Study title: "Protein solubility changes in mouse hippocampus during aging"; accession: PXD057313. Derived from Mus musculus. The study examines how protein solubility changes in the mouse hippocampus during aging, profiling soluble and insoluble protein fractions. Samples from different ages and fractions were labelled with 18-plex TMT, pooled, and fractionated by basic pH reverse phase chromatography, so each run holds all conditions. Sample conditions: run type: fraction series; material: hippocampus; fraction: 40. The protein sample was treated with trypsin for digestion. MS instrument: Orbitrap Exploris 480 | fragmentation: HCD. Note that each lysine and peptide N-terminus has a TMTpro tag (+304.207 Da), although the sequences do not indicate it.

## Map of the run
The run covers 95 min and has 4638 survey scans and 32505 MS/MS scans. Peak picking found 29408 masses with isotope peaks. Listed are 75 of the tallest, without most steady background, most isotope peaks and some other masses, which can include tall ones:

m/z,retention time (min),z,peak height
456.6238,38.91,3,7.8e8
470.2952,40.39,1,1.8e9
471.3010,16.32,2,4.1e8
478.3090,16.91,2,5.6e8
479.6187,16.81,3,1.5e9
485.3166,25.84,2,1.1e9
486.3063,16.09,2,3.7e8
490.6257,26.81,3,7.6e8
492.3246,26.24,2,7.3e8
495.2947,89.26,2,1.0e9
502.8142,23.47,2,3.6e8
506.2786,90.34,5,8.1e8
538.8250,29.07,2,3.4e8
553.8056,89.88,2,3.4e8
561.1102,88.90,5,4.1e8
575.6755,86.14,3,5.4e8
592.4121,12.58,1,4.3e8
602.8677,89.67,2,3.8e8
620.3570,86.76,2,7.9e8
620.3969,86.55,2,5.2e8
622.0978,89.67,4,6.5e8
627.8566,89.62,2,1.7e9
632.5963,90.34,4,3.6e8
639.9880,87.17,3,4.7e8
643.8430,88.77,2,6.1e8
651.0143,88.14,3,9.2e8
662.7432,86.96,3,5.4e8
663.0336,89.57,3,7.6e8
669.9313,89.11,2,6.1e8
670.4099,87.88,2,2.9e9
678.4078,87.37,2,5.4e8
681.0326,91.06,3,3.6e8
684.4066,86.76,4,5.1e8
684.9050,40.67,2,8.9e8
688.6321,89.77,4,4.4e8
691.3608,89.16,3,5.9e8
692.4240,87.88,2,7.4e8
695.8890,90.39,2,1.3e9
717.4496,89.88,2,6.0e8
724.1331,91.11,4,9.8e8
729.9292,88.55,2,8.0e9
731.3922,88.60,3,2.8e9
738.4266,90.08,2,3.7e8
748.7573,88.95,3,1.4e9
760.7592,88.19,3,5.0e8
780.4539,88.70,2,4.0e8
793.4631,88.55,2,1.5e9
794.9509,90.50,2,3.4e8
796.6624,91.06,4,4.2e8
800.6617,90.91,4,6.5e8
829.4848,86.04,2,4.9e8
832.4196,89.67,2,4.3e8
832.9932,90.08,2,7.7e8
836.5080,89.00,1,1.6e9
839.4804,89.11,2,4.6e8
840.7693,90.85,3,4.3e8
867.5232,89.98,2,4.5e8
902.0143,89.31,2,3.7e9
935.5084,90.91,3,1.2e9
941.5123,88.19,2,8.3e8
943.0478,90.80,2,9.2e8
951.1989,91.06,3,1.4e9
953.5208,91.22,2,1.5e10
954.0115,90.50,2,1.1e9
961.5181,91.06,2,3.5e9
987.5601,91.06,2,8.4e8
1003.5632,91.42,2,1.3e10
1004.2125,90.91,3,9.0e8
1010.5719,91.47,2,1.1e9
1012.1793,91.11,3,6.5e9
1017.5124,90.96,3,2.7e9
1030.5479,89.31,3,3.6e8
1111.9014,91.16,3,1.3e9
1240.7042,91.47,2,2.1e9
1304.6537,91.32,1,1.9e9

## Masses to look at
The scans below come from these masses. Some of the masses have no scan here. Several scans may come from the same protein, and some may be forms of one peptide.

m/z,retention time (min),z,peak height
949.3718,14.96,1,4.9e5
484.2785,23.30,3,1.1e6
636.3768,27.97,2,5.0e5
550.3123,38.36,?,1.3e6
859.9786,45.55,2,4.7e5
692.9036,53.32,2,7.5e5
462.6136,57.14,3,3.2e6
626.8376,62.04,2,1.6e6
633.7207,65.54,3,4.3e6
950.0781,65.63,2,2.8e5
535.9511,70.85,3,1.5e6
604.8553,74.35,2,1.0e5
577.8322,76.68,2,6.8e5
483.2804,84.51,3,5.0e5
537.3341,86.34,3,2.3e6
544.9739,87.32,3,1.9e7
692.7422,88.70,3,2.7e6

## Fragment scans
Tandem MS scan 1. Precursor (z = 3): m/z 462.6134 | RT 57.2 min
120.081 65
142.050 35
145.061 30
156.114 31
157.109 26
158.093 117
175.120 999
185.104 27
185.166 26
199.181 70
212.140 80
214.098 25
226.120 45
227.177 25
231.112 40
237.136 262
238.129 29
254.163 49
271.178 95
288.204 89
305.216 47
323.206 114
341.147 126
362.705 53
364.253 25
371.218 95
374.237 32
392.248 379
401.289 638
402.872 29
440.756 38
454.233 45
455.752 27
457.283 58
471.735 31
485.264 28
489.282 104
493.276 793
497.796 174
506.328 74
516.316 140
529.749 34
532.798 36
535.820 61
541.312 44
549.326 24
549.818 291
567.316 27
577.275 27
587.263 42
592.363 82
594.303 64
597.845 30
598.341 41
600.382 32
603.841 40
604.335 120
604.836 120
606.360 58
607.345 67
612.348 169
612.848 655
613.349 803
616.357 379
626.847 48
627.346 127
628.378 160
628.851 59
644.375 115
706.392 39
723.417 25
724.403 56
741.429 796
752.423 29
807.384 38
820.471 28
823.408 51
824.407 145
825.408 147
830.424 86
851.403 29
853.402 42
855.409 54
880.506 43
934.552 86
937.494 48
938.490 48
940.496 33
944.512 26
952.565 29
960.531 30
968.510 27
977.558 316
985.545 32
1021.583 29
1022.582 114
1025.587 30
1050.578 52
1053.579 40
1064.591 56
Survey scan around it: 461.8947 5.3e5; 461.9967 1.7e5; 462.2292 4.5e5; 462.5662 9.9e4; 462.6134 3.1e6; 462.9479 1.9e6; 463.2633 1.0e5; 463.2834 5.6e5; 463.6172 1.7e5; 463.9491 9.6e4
Sequence: SPRPQDLIR
Est. probability: 0.99
Close rivals: nothing close
Assignments: 157.109: y1-H2O | 158.093: y1-NH3 | 175.120: y1 | 199.181: internal-LI-CO | 226.120: internal-PQ | 227.177: internal-LI | 254.163: internal-PR | 271.178: y2-NH3 | 288.204: y2 | 305.216: tag ion | 323.206: b3++ | 341.147: internal-PQD | 362.705: y6-NH3++ | 364.253: a1 | 371.218: y6++ | 392.248: b1 | 401.289: y3 | 440.756: y7-NH3++ | 454.233: internal-PQDL | 489.282: y8-NH3++ | 493.276: b6++ | 497.796: y8++ | 516.316: y4 | 549.818: b7++ | 567.316: internal-PQDLI | 594.303: internal-PRPQD | 597.845: b8-NH3++ | 598.341: b8-NH3++ 13C | 606.360: b8++ | 627.346: y5-NH3 | 628.378: b3-NH3 | 644.375: y5 | 723.417: y6-H2O | 724.403: y6-NH3 | 741.429: y6 | 880.506: y7-NH3 | 968.510: b6-NH3 | 977.558: y8-NH3 | 985.545: b6

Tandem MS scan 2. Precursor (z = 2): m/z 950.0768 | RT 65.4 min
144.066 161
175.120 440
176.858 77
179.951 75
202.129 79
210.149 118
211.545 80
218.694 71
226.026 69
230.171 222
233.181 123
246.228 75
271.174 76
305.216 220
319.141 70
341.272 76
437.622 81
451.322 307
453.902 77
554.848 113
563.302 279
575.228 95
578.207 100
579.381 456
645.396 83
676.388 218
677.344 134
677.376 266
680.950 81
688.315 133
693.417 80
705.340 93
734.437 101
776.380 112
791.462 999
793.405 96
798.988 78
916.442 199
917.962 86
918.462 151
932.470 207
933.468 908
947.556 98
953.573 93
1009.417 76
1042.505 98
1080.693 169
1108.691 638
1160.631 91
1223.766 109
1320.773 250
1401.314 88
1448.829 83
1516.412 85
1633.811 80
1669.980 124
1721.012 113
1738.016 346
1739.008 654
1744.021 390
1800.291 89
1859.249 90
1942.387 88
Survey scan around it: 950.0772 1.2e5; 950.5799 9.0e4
Sequence: EELKPDQK
Est. probability: 0.90
Close rivals: nothing close
Assignments: 305.216: tag ion | 451.322: y1 | 554.848: b4++ | 563.302: b2 | 579.381: y2 | 645.396: internal-KPD | 676.388: b3 | 677.376: y3-NH3 | 791.462: y4 | 1080.693: a4 | 1108.691: b4 | 1223.766: y5 | 1320.773: b6 | 1448.829: b7

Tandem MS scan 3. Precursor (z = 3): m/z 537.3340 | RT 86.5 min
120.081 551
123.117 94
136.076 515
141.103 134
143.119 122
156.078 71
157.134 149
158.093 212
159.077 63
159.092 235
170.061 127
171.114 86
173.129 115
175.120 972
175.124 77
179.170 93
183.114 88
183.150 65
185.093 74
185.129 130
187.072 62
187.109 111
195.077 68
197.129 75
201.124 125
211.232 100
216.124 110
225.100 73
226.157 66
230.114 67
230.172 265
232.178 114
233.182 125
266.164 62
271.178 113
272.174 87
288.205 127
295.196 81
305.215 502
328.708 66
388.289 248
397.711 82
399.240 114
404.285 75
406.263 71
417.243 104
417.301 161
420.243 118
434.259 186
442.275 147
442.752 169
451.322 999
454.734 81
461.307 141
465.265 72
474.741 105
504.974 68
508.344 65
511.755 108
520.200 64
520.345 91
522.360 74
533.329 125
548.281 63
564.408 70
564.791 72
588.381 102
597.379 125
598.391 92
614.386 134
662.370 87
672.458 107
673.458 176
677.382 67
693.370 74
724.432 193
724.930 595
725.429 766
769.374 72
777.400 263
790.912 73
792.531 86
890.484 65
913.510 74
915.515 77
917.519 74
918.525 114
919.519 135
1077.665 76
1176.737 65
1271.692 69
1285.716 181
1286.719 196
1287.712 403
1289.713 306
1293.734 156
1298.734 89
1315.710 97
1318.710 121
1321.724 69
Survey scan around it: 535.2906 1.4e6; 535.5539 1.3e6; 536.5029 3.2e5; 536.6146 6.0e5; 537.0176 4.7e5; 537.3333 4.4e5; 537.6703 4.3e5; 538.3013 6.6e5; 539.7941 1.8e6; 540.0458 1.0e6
Sequence: EVEDLKLR
Est. probability: 0.99
Close rivals: nothing close
Assignments: 158.093: y1-NH3 | 175.120: y1 | 271.178: y2-NH3 | 288.205: y2 | 305.215: tag ion | 406.263: a1 | 417.301: y4++ | 434.259: b1 | 533.329: b2 | 662.370: b3 | 777.400: b4 | 890.484: b5 | 1077.665: y6 | 1176.737: y7

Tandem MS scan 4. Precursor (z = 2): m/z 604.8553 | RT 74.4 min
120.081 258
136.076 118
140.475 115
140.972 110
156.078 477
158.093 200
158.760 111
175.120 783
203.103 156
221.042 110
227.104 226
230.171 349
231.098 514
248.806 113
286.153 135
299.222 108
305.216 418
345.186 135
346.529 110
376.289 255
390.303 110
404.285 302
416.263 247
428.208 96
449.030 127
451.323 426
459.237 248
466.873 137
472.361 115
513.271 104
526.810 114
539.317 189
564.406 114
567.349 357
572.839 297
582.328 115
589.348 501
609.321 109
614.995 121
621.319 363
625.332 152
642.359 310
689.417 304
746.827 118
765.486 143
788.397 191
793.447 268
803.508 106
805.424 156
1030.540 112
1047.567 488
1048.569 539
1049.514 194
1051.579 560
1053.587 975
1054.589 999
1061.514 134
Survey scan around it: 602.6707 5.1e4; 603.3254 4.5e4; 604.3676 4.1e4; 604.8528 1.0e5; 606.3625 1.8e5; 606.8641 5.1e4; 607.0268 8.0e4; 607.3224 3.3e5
Sequence: VYPELQR
Est. probability: 0.85
Close rivals: none of these [0.15]
Assignments: 136.076: imm. Y | 158.093: y1-NH3 | 175.120: y1 | 286.153: y2-NH3 | 305.216: tag ion | 376.289: a1 | 404.285: b1 | 416.263: y3 | 567.349: b2 | 625.332: y5-NH3 | 642.359: y5 | 788.397: y6-NH3 | 793.447: b4 | 805.424: y6

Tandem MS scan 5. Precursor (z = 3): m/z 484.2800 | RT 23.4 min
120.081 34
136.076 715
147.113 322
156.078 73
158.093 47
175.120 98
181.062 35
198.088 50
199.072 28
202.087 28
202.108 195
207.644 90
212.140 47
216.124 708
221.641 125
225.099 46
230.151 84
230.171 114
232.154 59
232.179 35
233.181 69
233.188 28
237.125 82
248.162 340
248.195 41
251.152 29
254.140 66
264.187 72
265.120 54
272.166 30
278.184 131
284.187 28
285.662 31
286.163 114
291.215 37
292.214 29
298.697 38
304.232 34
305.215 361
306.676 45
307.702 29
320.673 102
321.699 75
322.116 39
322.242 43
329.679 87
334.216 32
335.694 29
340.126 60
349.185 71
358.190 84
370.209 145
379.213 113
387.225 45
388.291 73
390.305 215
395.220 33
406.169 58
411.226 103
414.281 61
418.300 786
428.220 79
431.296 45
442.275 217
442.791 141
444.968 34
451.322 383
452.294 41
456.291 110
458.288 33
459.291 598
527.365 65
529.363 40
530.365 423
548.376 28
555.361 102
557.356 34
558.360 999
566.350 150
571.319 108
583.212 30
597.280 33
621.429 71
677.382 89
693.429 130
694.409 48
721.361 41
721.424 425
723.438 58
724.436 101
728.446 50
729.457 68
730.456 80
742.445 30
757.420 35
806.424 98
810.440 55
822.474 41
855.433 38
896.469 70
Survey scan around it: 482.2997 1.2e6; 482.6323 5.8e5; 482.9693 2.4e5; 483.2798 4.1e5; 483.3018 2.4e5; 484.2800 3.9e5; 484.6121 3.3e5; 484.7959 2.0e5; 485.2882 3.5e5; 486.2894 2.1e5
Sequence: LHSDQDK
Est. probability: 0.98
Close rivals: nothing close
Assignments: 278.184: b2++ | 305.215: tag ion | 321.699: b3++ | 370.209: b4-H2O++ | 379.213: b4++ | 390.305: a1 | 418.300: b1 | 451.322: y1 | 527.365: a2 | 555.361: b2 | 566.350: y2 | 677.382: y3-NH3 | 694.409: y3 | 757.420: b4 | 896.469: y5

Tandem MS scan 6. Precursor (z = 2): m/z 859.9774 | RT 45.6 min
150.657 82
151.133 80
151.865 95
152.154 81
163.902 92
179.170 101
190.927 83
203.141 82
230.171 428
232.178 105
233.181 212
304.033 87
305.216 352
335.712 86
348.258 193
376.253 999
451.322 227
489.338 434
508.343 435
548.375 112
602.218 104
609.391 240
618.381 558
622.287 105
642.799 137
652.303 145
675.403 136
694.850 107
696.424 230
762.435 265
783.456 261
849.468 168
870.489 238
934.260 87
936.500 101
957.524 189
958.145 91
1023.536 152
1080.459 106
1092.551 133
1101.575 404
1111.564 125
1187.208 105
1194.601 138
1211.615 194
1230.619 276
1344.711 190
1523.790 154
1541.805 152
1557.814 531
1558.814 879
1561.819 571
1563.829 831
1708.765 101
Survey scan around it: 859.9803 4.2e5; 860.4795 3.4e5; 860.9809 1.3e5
Sequence: AIEGSSSSSTGK
Est. probability: 0.99
Close rivals: nothing close
Assignments: 305.216: tag ion | 348.258: a1 | 376.253: b1 | 451.322: y1 | 489.338: b2 | 508.343: y2 | 609.391: y3 | 618.381: b3 | 675.403: b4 | 696.424: y4 | 762.435: b5 | 783.456: y5 | 849.468: b6 | 870.489: y6 | 936.500: b7 | 957.524: y7 | 1023.536: b8 | 1092.551: b9-H2O | 1101.575: y9 | 1211.615: b10 | 1230.619: y10

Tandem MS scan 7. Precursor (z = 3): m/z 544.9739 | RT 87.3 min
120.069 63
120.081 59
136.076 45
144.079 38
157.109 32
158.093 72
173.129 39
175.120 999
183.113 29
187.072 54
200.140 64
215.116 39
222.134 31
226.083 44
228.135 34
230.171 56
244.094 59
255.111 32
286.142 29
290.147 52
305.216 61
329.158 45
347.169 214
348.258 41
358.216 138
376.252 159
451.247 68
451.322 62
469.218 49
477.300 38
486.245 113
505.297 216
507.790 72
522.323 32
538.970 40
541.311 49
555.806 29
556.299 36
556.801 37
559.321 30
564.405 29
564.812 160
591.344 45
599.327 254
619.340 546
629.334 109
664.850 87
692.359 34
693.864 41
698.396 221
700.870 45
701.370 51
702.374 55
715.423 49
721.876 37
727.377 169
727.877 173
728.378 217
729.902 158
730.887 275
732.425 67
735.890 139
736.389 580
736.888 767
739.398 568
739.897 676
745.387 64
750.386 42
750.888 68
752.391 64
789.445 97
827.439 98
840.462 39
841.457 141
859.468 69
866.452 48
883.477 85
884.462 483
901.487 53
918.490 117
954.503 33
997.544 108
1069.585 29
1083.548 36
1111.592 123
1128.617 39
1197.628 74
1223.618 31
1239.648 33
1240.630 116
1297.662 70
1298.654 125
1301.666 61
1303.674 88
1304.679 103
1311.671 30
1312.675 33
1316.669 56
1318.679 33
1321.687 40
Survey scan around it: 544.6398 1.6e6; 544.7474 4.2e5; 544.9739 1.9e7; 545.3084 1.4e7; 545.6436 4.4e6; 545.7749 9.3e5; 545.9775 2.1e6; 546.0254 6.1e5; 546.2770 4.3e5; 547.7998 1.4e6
Sequence: AENLGEVLRGDR
Est. probability: 0.99
Close rivals: nothing close
Assignments: 157.109: y1-H2O | 158.093: y1-NH3 | 175.120: y1 | 187.072: internal-GE | 200.140: internal-NL-CO | 226.083: internal-EN-H2O | 228.135: internal-NL | 244.094: internal-EN | 286.142: internal-GEV | 290.147: y2 | 305.216: tag ion | 329.158: y3-H2O | 347.169: y3 | 348.258: a1 | 358.216: y6++ | 376.252: b1 | 451.247: y8++ | 477.300: a2 | 486.245: y4-NH3 | 505.297: b2 | 507.790: y9++ | 538.970: p-H2O+++ | 555.806: y10-H2O++ | 556.299: y10-NH3++ | 556.801: y10-NH3++ 13C | 564.812: y10++ | 591.344: a3 | 599.327: y5-NH3 | 619.340: b3 | 629.334: y11++ | 698.396: y6-NH3 | 715.423: y6 | 729.902: b11++ | 732.425: b4 | 789.445: b5 | 827.439: y7-NH3 | 883.477: y8-H2O | 884.462: y8-NH3 | 901.487: y8 | 918.490: b6 | 997.544: y9-NH3 | 1111.592: y10-NH3 | 1128.617: y10 | 1239.648: y11-H2O | 1240.630: y11-NH3

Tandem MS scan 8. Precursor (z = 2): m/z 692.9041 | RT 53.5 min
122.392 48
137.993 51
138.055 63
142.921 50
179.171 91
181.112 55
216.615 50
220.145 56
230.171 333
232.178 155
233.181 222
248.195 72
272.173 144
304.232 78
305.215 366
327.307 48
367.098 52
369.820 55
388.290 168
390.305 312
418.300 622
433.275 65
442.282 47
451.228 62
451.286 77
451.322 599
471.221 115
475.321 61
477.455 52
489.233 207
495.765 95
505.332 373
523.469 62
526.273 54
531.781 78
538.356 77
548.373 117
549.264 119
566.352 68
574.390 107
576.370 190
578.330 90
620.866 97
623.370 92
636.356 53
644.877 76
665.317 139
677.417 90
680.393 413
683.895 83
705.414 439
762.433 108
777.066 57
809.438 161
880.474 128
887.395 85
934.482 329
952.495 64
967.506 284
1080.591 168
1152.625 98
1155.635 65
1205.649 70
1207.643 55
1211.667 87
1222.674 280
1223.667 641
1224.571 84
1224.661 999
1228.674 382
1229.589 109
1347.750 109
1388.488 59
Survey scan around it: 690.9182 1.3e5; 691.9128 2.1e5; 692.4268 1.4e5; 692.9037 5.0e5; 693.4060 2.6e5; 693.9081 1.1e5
Sequence: LSAEGGDK
Est. probability: 0.99
Close rivals: nothing close
Assignments: 305.215: tag ion | 390.305: a1 | 418.300: b1 | 451.322: y1 | 505.332: b2 | 548.373: a3 | 566.352: y2 | 576.370: b3 | 623.370: y3 | 677.417: a4 | 680.393: y4 | 683.895: p-H2O++ | 705.414: b4 | 762.433: b5 | 809.438: y5 | 880.474: y6 | 934.482: b7 | 967.506: y7

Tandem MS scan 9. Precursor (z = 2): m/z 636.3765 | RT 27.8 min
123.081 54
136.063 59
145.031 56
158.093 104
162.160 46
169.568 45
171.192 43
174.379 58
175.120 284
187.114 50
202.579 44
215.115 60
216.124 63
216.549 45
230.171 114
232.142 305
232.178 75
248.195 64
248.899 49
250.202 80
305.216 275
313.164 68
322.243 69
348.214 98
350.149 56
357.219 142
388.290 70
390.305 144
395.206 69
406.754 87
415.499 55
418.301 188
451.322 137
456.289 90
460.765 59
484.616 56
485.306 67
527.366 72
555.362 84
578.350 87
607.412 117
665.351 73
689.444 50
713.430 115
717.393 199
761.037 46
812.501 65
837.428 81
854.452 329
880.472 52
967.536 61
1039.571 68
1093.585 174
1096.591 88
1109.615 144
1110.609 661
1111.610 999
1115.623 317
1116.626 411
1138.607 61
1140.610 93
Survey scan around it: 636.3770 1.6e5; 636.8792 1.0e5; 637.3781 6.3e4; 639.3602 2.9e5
Sequence: LHGTVVEGR
Est. probability: 0.90
Close rivals: nothing close
Assignments: 158.093: y1-NH3 | 175.120: y1 | 215.115: y2-NH3 | 232.142: y2 | 305.216: tag ion | 348.214: b4-H2O++ | 357.219: b4++ | 390.305: a1 | 395.206: internal-HGTV | 406.754: b5++ | 418.301: b1 | 456.289: b6++ | 527.366: a2 | 555.362: b2 | 713.430: b4 | 717.393: y7 | 812.501: b5 | 837.428: y8-NH3 | 854.452: y8

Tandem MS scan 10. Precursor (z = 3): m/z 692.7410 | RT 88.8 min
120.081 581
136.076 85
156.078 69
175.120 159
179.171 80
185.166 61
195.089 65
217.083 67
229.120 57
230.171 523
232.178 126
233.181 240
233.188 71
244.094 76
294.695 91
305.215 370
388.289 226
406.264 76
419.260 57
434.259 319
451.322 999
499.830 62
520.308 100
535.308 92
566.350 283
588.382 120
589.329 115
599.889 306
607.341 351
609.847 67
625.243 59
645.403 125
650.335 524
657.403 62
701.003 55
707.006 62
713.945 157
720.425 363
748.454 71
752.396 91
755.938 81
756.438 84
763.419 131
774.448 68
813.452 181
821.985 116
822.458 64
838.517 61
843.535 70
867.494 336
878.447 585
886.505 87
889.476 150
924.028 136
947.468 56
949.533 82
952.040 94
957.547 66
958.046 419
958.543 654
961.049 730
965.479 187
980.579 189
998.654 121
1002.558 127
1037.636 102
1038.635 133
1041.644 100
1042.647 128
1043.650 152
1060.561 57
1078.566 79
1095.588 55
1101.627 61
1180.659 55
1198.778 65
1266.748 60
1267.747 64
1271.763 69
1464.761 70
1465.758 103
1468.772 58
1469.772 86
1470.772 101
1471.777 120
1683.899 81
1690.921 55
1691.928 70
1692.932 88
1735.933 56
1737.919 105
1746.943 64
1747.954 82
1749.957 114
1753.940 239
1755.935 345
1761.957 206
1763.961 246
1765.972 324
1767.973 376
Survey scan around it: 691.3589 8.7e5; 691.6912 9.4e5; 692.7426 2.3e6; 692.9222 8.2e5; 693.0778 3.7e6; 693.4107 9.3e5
Sequence: ETDLDSLKDK
Est. probability: 0.99
Close rivals: nothing close
Assignments: 305.215: tag ion | 406.264: a1 | 434.259: b1 | 451.322: y1 | 499.830: y3++ | 535.308: b2 | 566.350: y2 | 599.889: y5++ | 650.335: b3 | 657.403: y6++ | 713.945: y7++ | 748.454: internal-DSLK | 755.938: b8++ | 756.438: b8++ 13C | 763.419: b4 | 813.452: b9++ | 821.985: y9++ | 878.447: b5 | 947.468: b6-H2O | 965.479: b6 | 998.654: y3 | 1060.561: b7-H2O | 1078.566: b7 | 1198.778: y5

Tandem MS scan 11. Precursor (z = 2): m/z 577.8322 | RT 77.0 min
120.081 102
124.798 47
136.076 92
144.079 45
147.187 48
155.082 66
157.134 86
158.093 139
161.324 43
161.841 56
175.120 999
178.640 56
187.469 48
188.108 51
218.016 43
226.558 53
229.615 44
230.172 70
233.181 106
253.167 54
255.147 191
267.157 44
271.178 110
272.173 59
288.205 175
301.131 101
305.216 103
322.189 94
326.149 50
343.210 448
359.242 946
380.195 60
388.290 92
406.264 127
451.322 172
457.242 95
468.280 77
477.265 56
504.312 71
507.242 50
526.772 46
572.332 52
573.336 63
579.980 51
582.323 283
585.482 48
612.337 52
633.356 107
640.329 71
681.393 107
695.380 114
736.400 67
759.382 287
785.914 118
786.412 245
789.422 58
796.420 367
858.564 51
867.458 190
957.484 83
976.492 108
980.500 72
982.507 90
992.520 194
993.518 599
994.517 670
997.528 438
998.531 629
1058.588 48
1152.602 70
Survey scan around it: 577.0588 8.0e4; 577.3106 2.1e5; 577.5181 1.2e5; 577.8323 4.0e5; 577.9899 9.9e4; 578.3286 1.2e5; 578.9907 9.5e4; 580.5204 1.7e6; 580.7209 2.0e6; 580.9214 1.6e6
Sequence: NYVDALR
Est. probability: 0.98
Close rivals: nothing close
Assignments: 136.076: imm. Y | 158.093: y1-NH3 | 175.120: y1 | 271.178: y2-NH3 | 288.205: y2 | 305.216: tag ion | 359.242: y3 | 457.242: y4-NH3 | 573.336: y5 | 582.323: b2 | 681.393: b3 | 736.400: y6 | 796.420: b4 | 867.458: b5

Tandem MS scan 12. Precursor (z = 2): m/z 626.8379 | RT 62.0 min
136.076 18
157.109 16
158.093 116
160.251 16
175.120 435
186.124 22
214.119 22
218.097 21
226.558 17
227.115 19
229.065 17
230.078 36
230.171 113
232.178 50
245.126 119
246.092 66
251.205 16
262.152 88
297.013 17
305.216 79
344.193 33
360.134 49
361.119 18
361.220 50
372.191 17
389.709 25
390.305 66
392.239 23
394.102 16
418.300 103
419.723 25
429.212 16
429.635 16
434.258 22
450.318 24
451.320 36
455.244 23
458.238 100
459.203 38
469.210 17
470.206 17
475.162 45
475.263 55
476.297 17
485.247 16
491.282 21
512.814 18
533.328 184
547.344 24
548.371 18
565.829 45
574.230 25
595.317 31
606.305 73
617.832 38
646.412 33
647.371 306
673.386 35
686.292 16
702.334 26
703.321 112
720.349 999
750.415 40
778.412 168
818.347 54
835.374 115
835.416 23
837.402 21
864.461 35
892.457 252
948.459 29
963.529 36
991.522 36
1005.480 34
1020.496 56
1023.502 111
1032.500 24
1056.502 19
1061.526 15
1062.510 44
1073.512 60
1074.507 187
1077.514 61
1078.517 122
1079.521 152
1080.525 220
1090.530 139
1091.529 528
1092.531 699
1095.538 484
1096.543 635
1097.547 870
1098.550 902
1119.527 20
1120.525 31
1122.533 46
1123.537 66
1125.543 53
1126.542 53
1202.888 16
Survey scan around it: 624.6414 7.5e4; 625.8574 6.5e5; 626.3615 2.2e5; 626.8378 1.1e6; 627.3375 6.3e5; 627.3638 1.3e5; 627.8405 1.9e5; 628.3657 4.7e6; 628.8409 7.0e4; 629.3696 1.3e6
Sequence: LDNMNVSR
Est. probability: 0.99
Close rivals: nothing close
Assignments: 157.109: y1-H2O | 158.093: y1-NH3 | 175.120: y1 | 245.126: y2-NH3 | 262.152: y2 | 305.216: tag ion | 344.193: y3-NH3 | 360.134: internal-NMN | 361.119: internal-DNM | 361.220: y3 | 390.305: a1 | 418.300: b1 | 458.238: y4-NH3 | 459.203: internal-NMNV | 475.162: internal-DNMN | 475.263: y4 | 533.328: b2 | 606.305: y5 | 617.832: p-H2O++ | 647.371: b3 | 702.334: y6-H2O | 703.321: y6-NH3 | 720.349: y6 | 750.415: a4 | 778.412: b4 | 818.347: y7-NH3 | 835.374: y7 | 864.461: a5 | 892.457: b5 | 963.529: a6 | 991.522: b6 | 1061.526: b7-NH3

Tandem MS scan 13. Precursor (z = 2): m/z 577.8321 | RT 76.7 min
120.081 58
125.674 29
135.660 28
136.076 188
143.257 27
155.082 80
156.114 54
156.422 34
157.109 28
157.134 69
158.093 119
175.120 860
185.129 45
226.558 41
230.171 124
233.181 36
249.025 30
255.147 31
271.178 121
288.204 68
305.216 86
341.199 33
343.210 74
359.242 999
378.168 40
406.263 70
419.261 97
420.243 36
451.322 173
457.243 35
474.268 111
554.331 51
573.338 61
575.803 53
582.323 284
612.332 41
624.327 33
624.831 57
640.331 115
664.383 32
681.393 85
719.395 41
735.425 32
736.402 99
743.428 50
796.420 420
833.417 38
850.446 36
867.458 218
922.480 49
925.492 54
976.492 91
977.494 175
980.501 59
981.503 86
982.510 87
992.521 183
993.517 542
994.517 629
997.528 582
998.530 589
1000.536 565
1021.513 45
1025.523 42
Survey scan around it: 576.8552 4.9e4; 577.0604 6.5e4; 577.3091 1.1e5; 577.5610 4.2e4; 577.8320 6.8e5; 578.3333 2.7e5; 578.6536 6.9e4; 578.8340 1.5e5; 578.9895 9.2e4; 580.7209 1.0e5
Same precursor as scan 11 and at about the same time. The peaks in common include scan 11's b3, b4, b5, y1, y2, y3, y5 and y6.
Sequence: NYVDALR
Est. probability: 0.99
Close rivals: nothing close
Assignments: 136.076: imm. Y | 157.109: y1-H2O | 157.134: internal-AL-CO | 158.093: y1-NH3 | 175.120: y1 | 185.129: internal-AL | 271.178: y2-NH3 | 288.204: y2 | 305.216: tag ion | 359.242: y3 | 378.168: internal-YVD | 419.261: b1 | 457.243: y4-NH3 | 474.268: y4 | 554.331: a2 | 573.338: y5 | 582.323: b2 | 681.393: b3 | 736.402: y6 | 796.420: b4 | 867.458: b5

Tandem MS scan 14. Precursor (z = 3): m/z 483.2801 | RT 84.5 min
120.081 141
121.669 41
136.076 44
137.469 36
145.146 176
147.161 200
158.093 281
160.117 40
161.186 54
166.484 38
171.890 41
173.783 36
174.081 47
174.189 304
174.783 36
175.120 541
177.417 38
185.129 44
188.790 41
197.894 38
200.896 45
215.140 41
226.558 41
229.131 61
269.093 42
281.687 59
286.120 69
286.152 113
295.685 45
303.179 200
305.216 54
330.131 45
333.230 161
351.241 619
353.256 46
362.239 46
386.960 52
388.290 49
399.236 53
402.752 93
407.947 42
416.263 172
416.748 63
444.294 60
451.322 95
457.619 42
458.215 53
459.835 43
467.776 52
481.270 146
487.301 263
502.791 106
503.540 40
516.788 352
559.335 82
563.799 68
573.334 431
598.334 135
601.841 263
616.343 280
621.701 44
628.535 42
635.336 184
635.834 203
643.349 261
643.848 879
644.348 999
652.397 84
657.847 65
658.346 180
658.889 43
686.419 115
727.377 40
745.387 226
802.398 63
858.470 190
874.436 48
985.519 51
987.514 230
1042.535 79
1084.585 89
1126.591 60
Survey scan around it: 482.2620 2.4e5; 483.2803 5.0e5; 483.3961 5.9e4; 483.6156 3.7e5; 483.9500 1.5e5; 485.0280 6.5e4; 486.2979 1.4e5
Sequence: RELEEALGAR
Est. probability: 0.99
Close rivals: nothing close
Assignments: 158.093: y1-NH3 | 175.120: y1 | 229.131: y2-NH3 | 286.152: y3-NH3 | 295.685: b2++ | 303.179: y3 | 305.216: tag ion | 330.131: internal-EEA | 399.236: y4-NH3 | 416.263: y4 | 416.748: b4++ | 481.270: b5++ | 487.301: y5 | 516.788: b6++ | 573.334: b7++ | 598.334: y6-H2O | 601.841: b8++ | 616.343: y6 | 686.419: b3-NH3 | 727.377: y7-H2O | 745.387: y7 | 858.470: y8 | 987.514: y9

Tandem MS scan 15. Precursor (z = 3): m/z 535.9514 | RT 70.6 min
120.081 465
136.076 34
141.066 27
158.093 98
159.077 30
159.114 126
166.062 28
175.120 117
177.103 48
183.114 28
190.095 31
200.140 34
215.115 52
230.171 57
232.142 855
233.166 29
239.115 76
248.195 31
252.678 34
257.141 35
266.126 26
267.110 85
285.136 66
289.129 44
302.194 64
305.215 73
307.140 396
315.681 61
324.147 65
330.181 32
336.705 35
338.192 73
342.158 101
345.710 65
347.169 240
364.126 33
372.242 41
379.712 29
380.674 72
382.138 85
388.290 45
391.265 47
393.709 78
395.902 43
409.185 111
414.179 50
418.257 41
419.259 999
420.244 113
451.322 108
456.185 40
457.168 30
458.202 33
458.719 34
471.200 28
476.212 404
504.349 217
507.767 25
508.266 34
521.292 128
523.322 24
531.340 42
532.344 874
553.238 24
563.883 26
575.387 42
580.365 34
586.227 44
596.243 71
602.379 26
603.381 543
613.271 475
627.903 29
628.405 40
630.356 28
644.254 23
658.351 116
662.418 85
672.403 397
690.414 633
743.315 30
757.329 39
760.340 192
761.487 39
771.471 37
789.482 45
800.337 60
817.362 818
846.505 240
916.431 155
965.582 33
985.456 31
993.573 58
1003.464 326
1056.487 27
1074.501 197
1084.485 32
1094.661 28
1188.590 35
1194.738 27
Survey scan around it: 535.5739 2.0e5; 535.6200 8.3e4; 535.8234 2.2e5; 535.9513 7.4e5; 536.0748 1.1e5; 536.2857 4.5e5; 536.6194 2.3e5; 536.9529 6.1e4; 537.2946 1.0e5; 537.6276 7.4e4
Sequence: NIASVGFHEDGR
Est. probability: 0.99
Close rivals: nothing close
Assignments: 120.081: imm. F | 141.066: internal-AS-H2O | 158.093: y1-NH3 | 159.077: internal-AS | 175.120: y1 | 215.115: y2-NH3 | 232.142: y2 | 239.115: internal-HE-CO | 257.141: internal-FH-CO | 267.110: internal-HE | 285.136: internal-FH | 305.215: tag ion | 307.140: y5++ | 342.158: internal-GFH | 347.169: y3 | 364.126: internal-HED-H2O | 380.674: y6++ | 382.138: internal-HED | 391.265: a1 | 409.185: y7++ | 414.179: internal-FHE | 419.259: b1 | 458.202: y4-H2O | 458.719: y8++ | 471.200: internal-GFHE | 476.212: y4 | 504.349: a2 | 532.344: b2 | 575.387: a3 | 596.243: y5-NH3 | 603.381: b3 | 613.271: y5 | 662.418: a4 | 672.403: b4-H2O | 690.414: b4 | 743.315: y6-NH3 | 760.340: y6 | 761.487: a5 | 771.471: b5-H2O | 789.482: b5 | 800.337: y7-NH3 | 817.362: y7 | 846.505: b6 | 916.431: y8 | 965.582: a7 | 985.456: y9-H2O | 993.573: b7 | 1003.464: y9 | 1056.487: y10-H2O | 1074.501: y10

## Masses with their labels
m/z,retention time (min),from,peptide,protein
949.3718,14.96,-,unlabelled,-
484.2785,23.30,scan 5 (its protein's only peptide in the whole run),LHSDQDK,Cdh10 (rests on one peptide)
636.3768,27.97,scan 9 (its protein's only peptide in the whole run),LHGTVVEGR,Rbfox1 (or a close relative) (rests on one peptide)
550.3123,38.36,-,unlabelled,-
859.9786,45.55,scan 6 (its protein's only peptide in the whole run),AIEGSSSSSTGK,Las1l (rests on one peptide)
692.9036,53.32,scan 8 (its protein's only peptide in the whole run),LSAEGGDK,Zswim8 (rests on one peptide)
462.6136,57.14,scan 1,SPRPQDLIR,Srp68
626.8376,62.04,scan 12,LDNMNVSR,Huwe1
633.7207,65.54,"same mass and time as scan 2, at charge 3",EELKPDQK,Srp68
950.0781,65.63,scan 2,EELKPDQK,Srp68
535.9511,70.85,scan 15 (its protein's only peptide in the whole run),NIASVGFHEDGR,Mlst8 (rests on one peptide)
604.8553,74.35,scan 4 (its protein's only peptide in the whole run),VYPELQR,Focad (rests on one peptide)
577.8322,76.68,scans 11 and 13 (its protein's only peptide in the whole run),NYVDALR,Arhgef10 (rests on one peptide)
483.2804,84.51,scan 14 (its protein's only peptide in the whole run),RELEEALGAR,Synm (rests on one peptide)
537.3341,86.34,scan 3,EVEDLKLR,Tax1bp1
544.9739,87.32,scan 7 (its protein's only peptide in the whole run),AENLGEVLRGDR,Tm9sf4 (rests on one peptide)
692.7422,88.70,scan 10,ETDLDSLKDK,Tax1bp1

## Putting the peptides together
- Scans 1 and 2: 2 peptides of Signal recognition particle subunit SRP68 (Srp68, Q8BMA6). These scans cover residues 352-359 and 417-425 of its 625 residues.
- Scans 3 and 10: 2 peptides of Tax1-binding protein 1 homolog (Tax1bp1, Q3UKC1). These scans cover residues 249-258 and 434-441 of its 814 residues.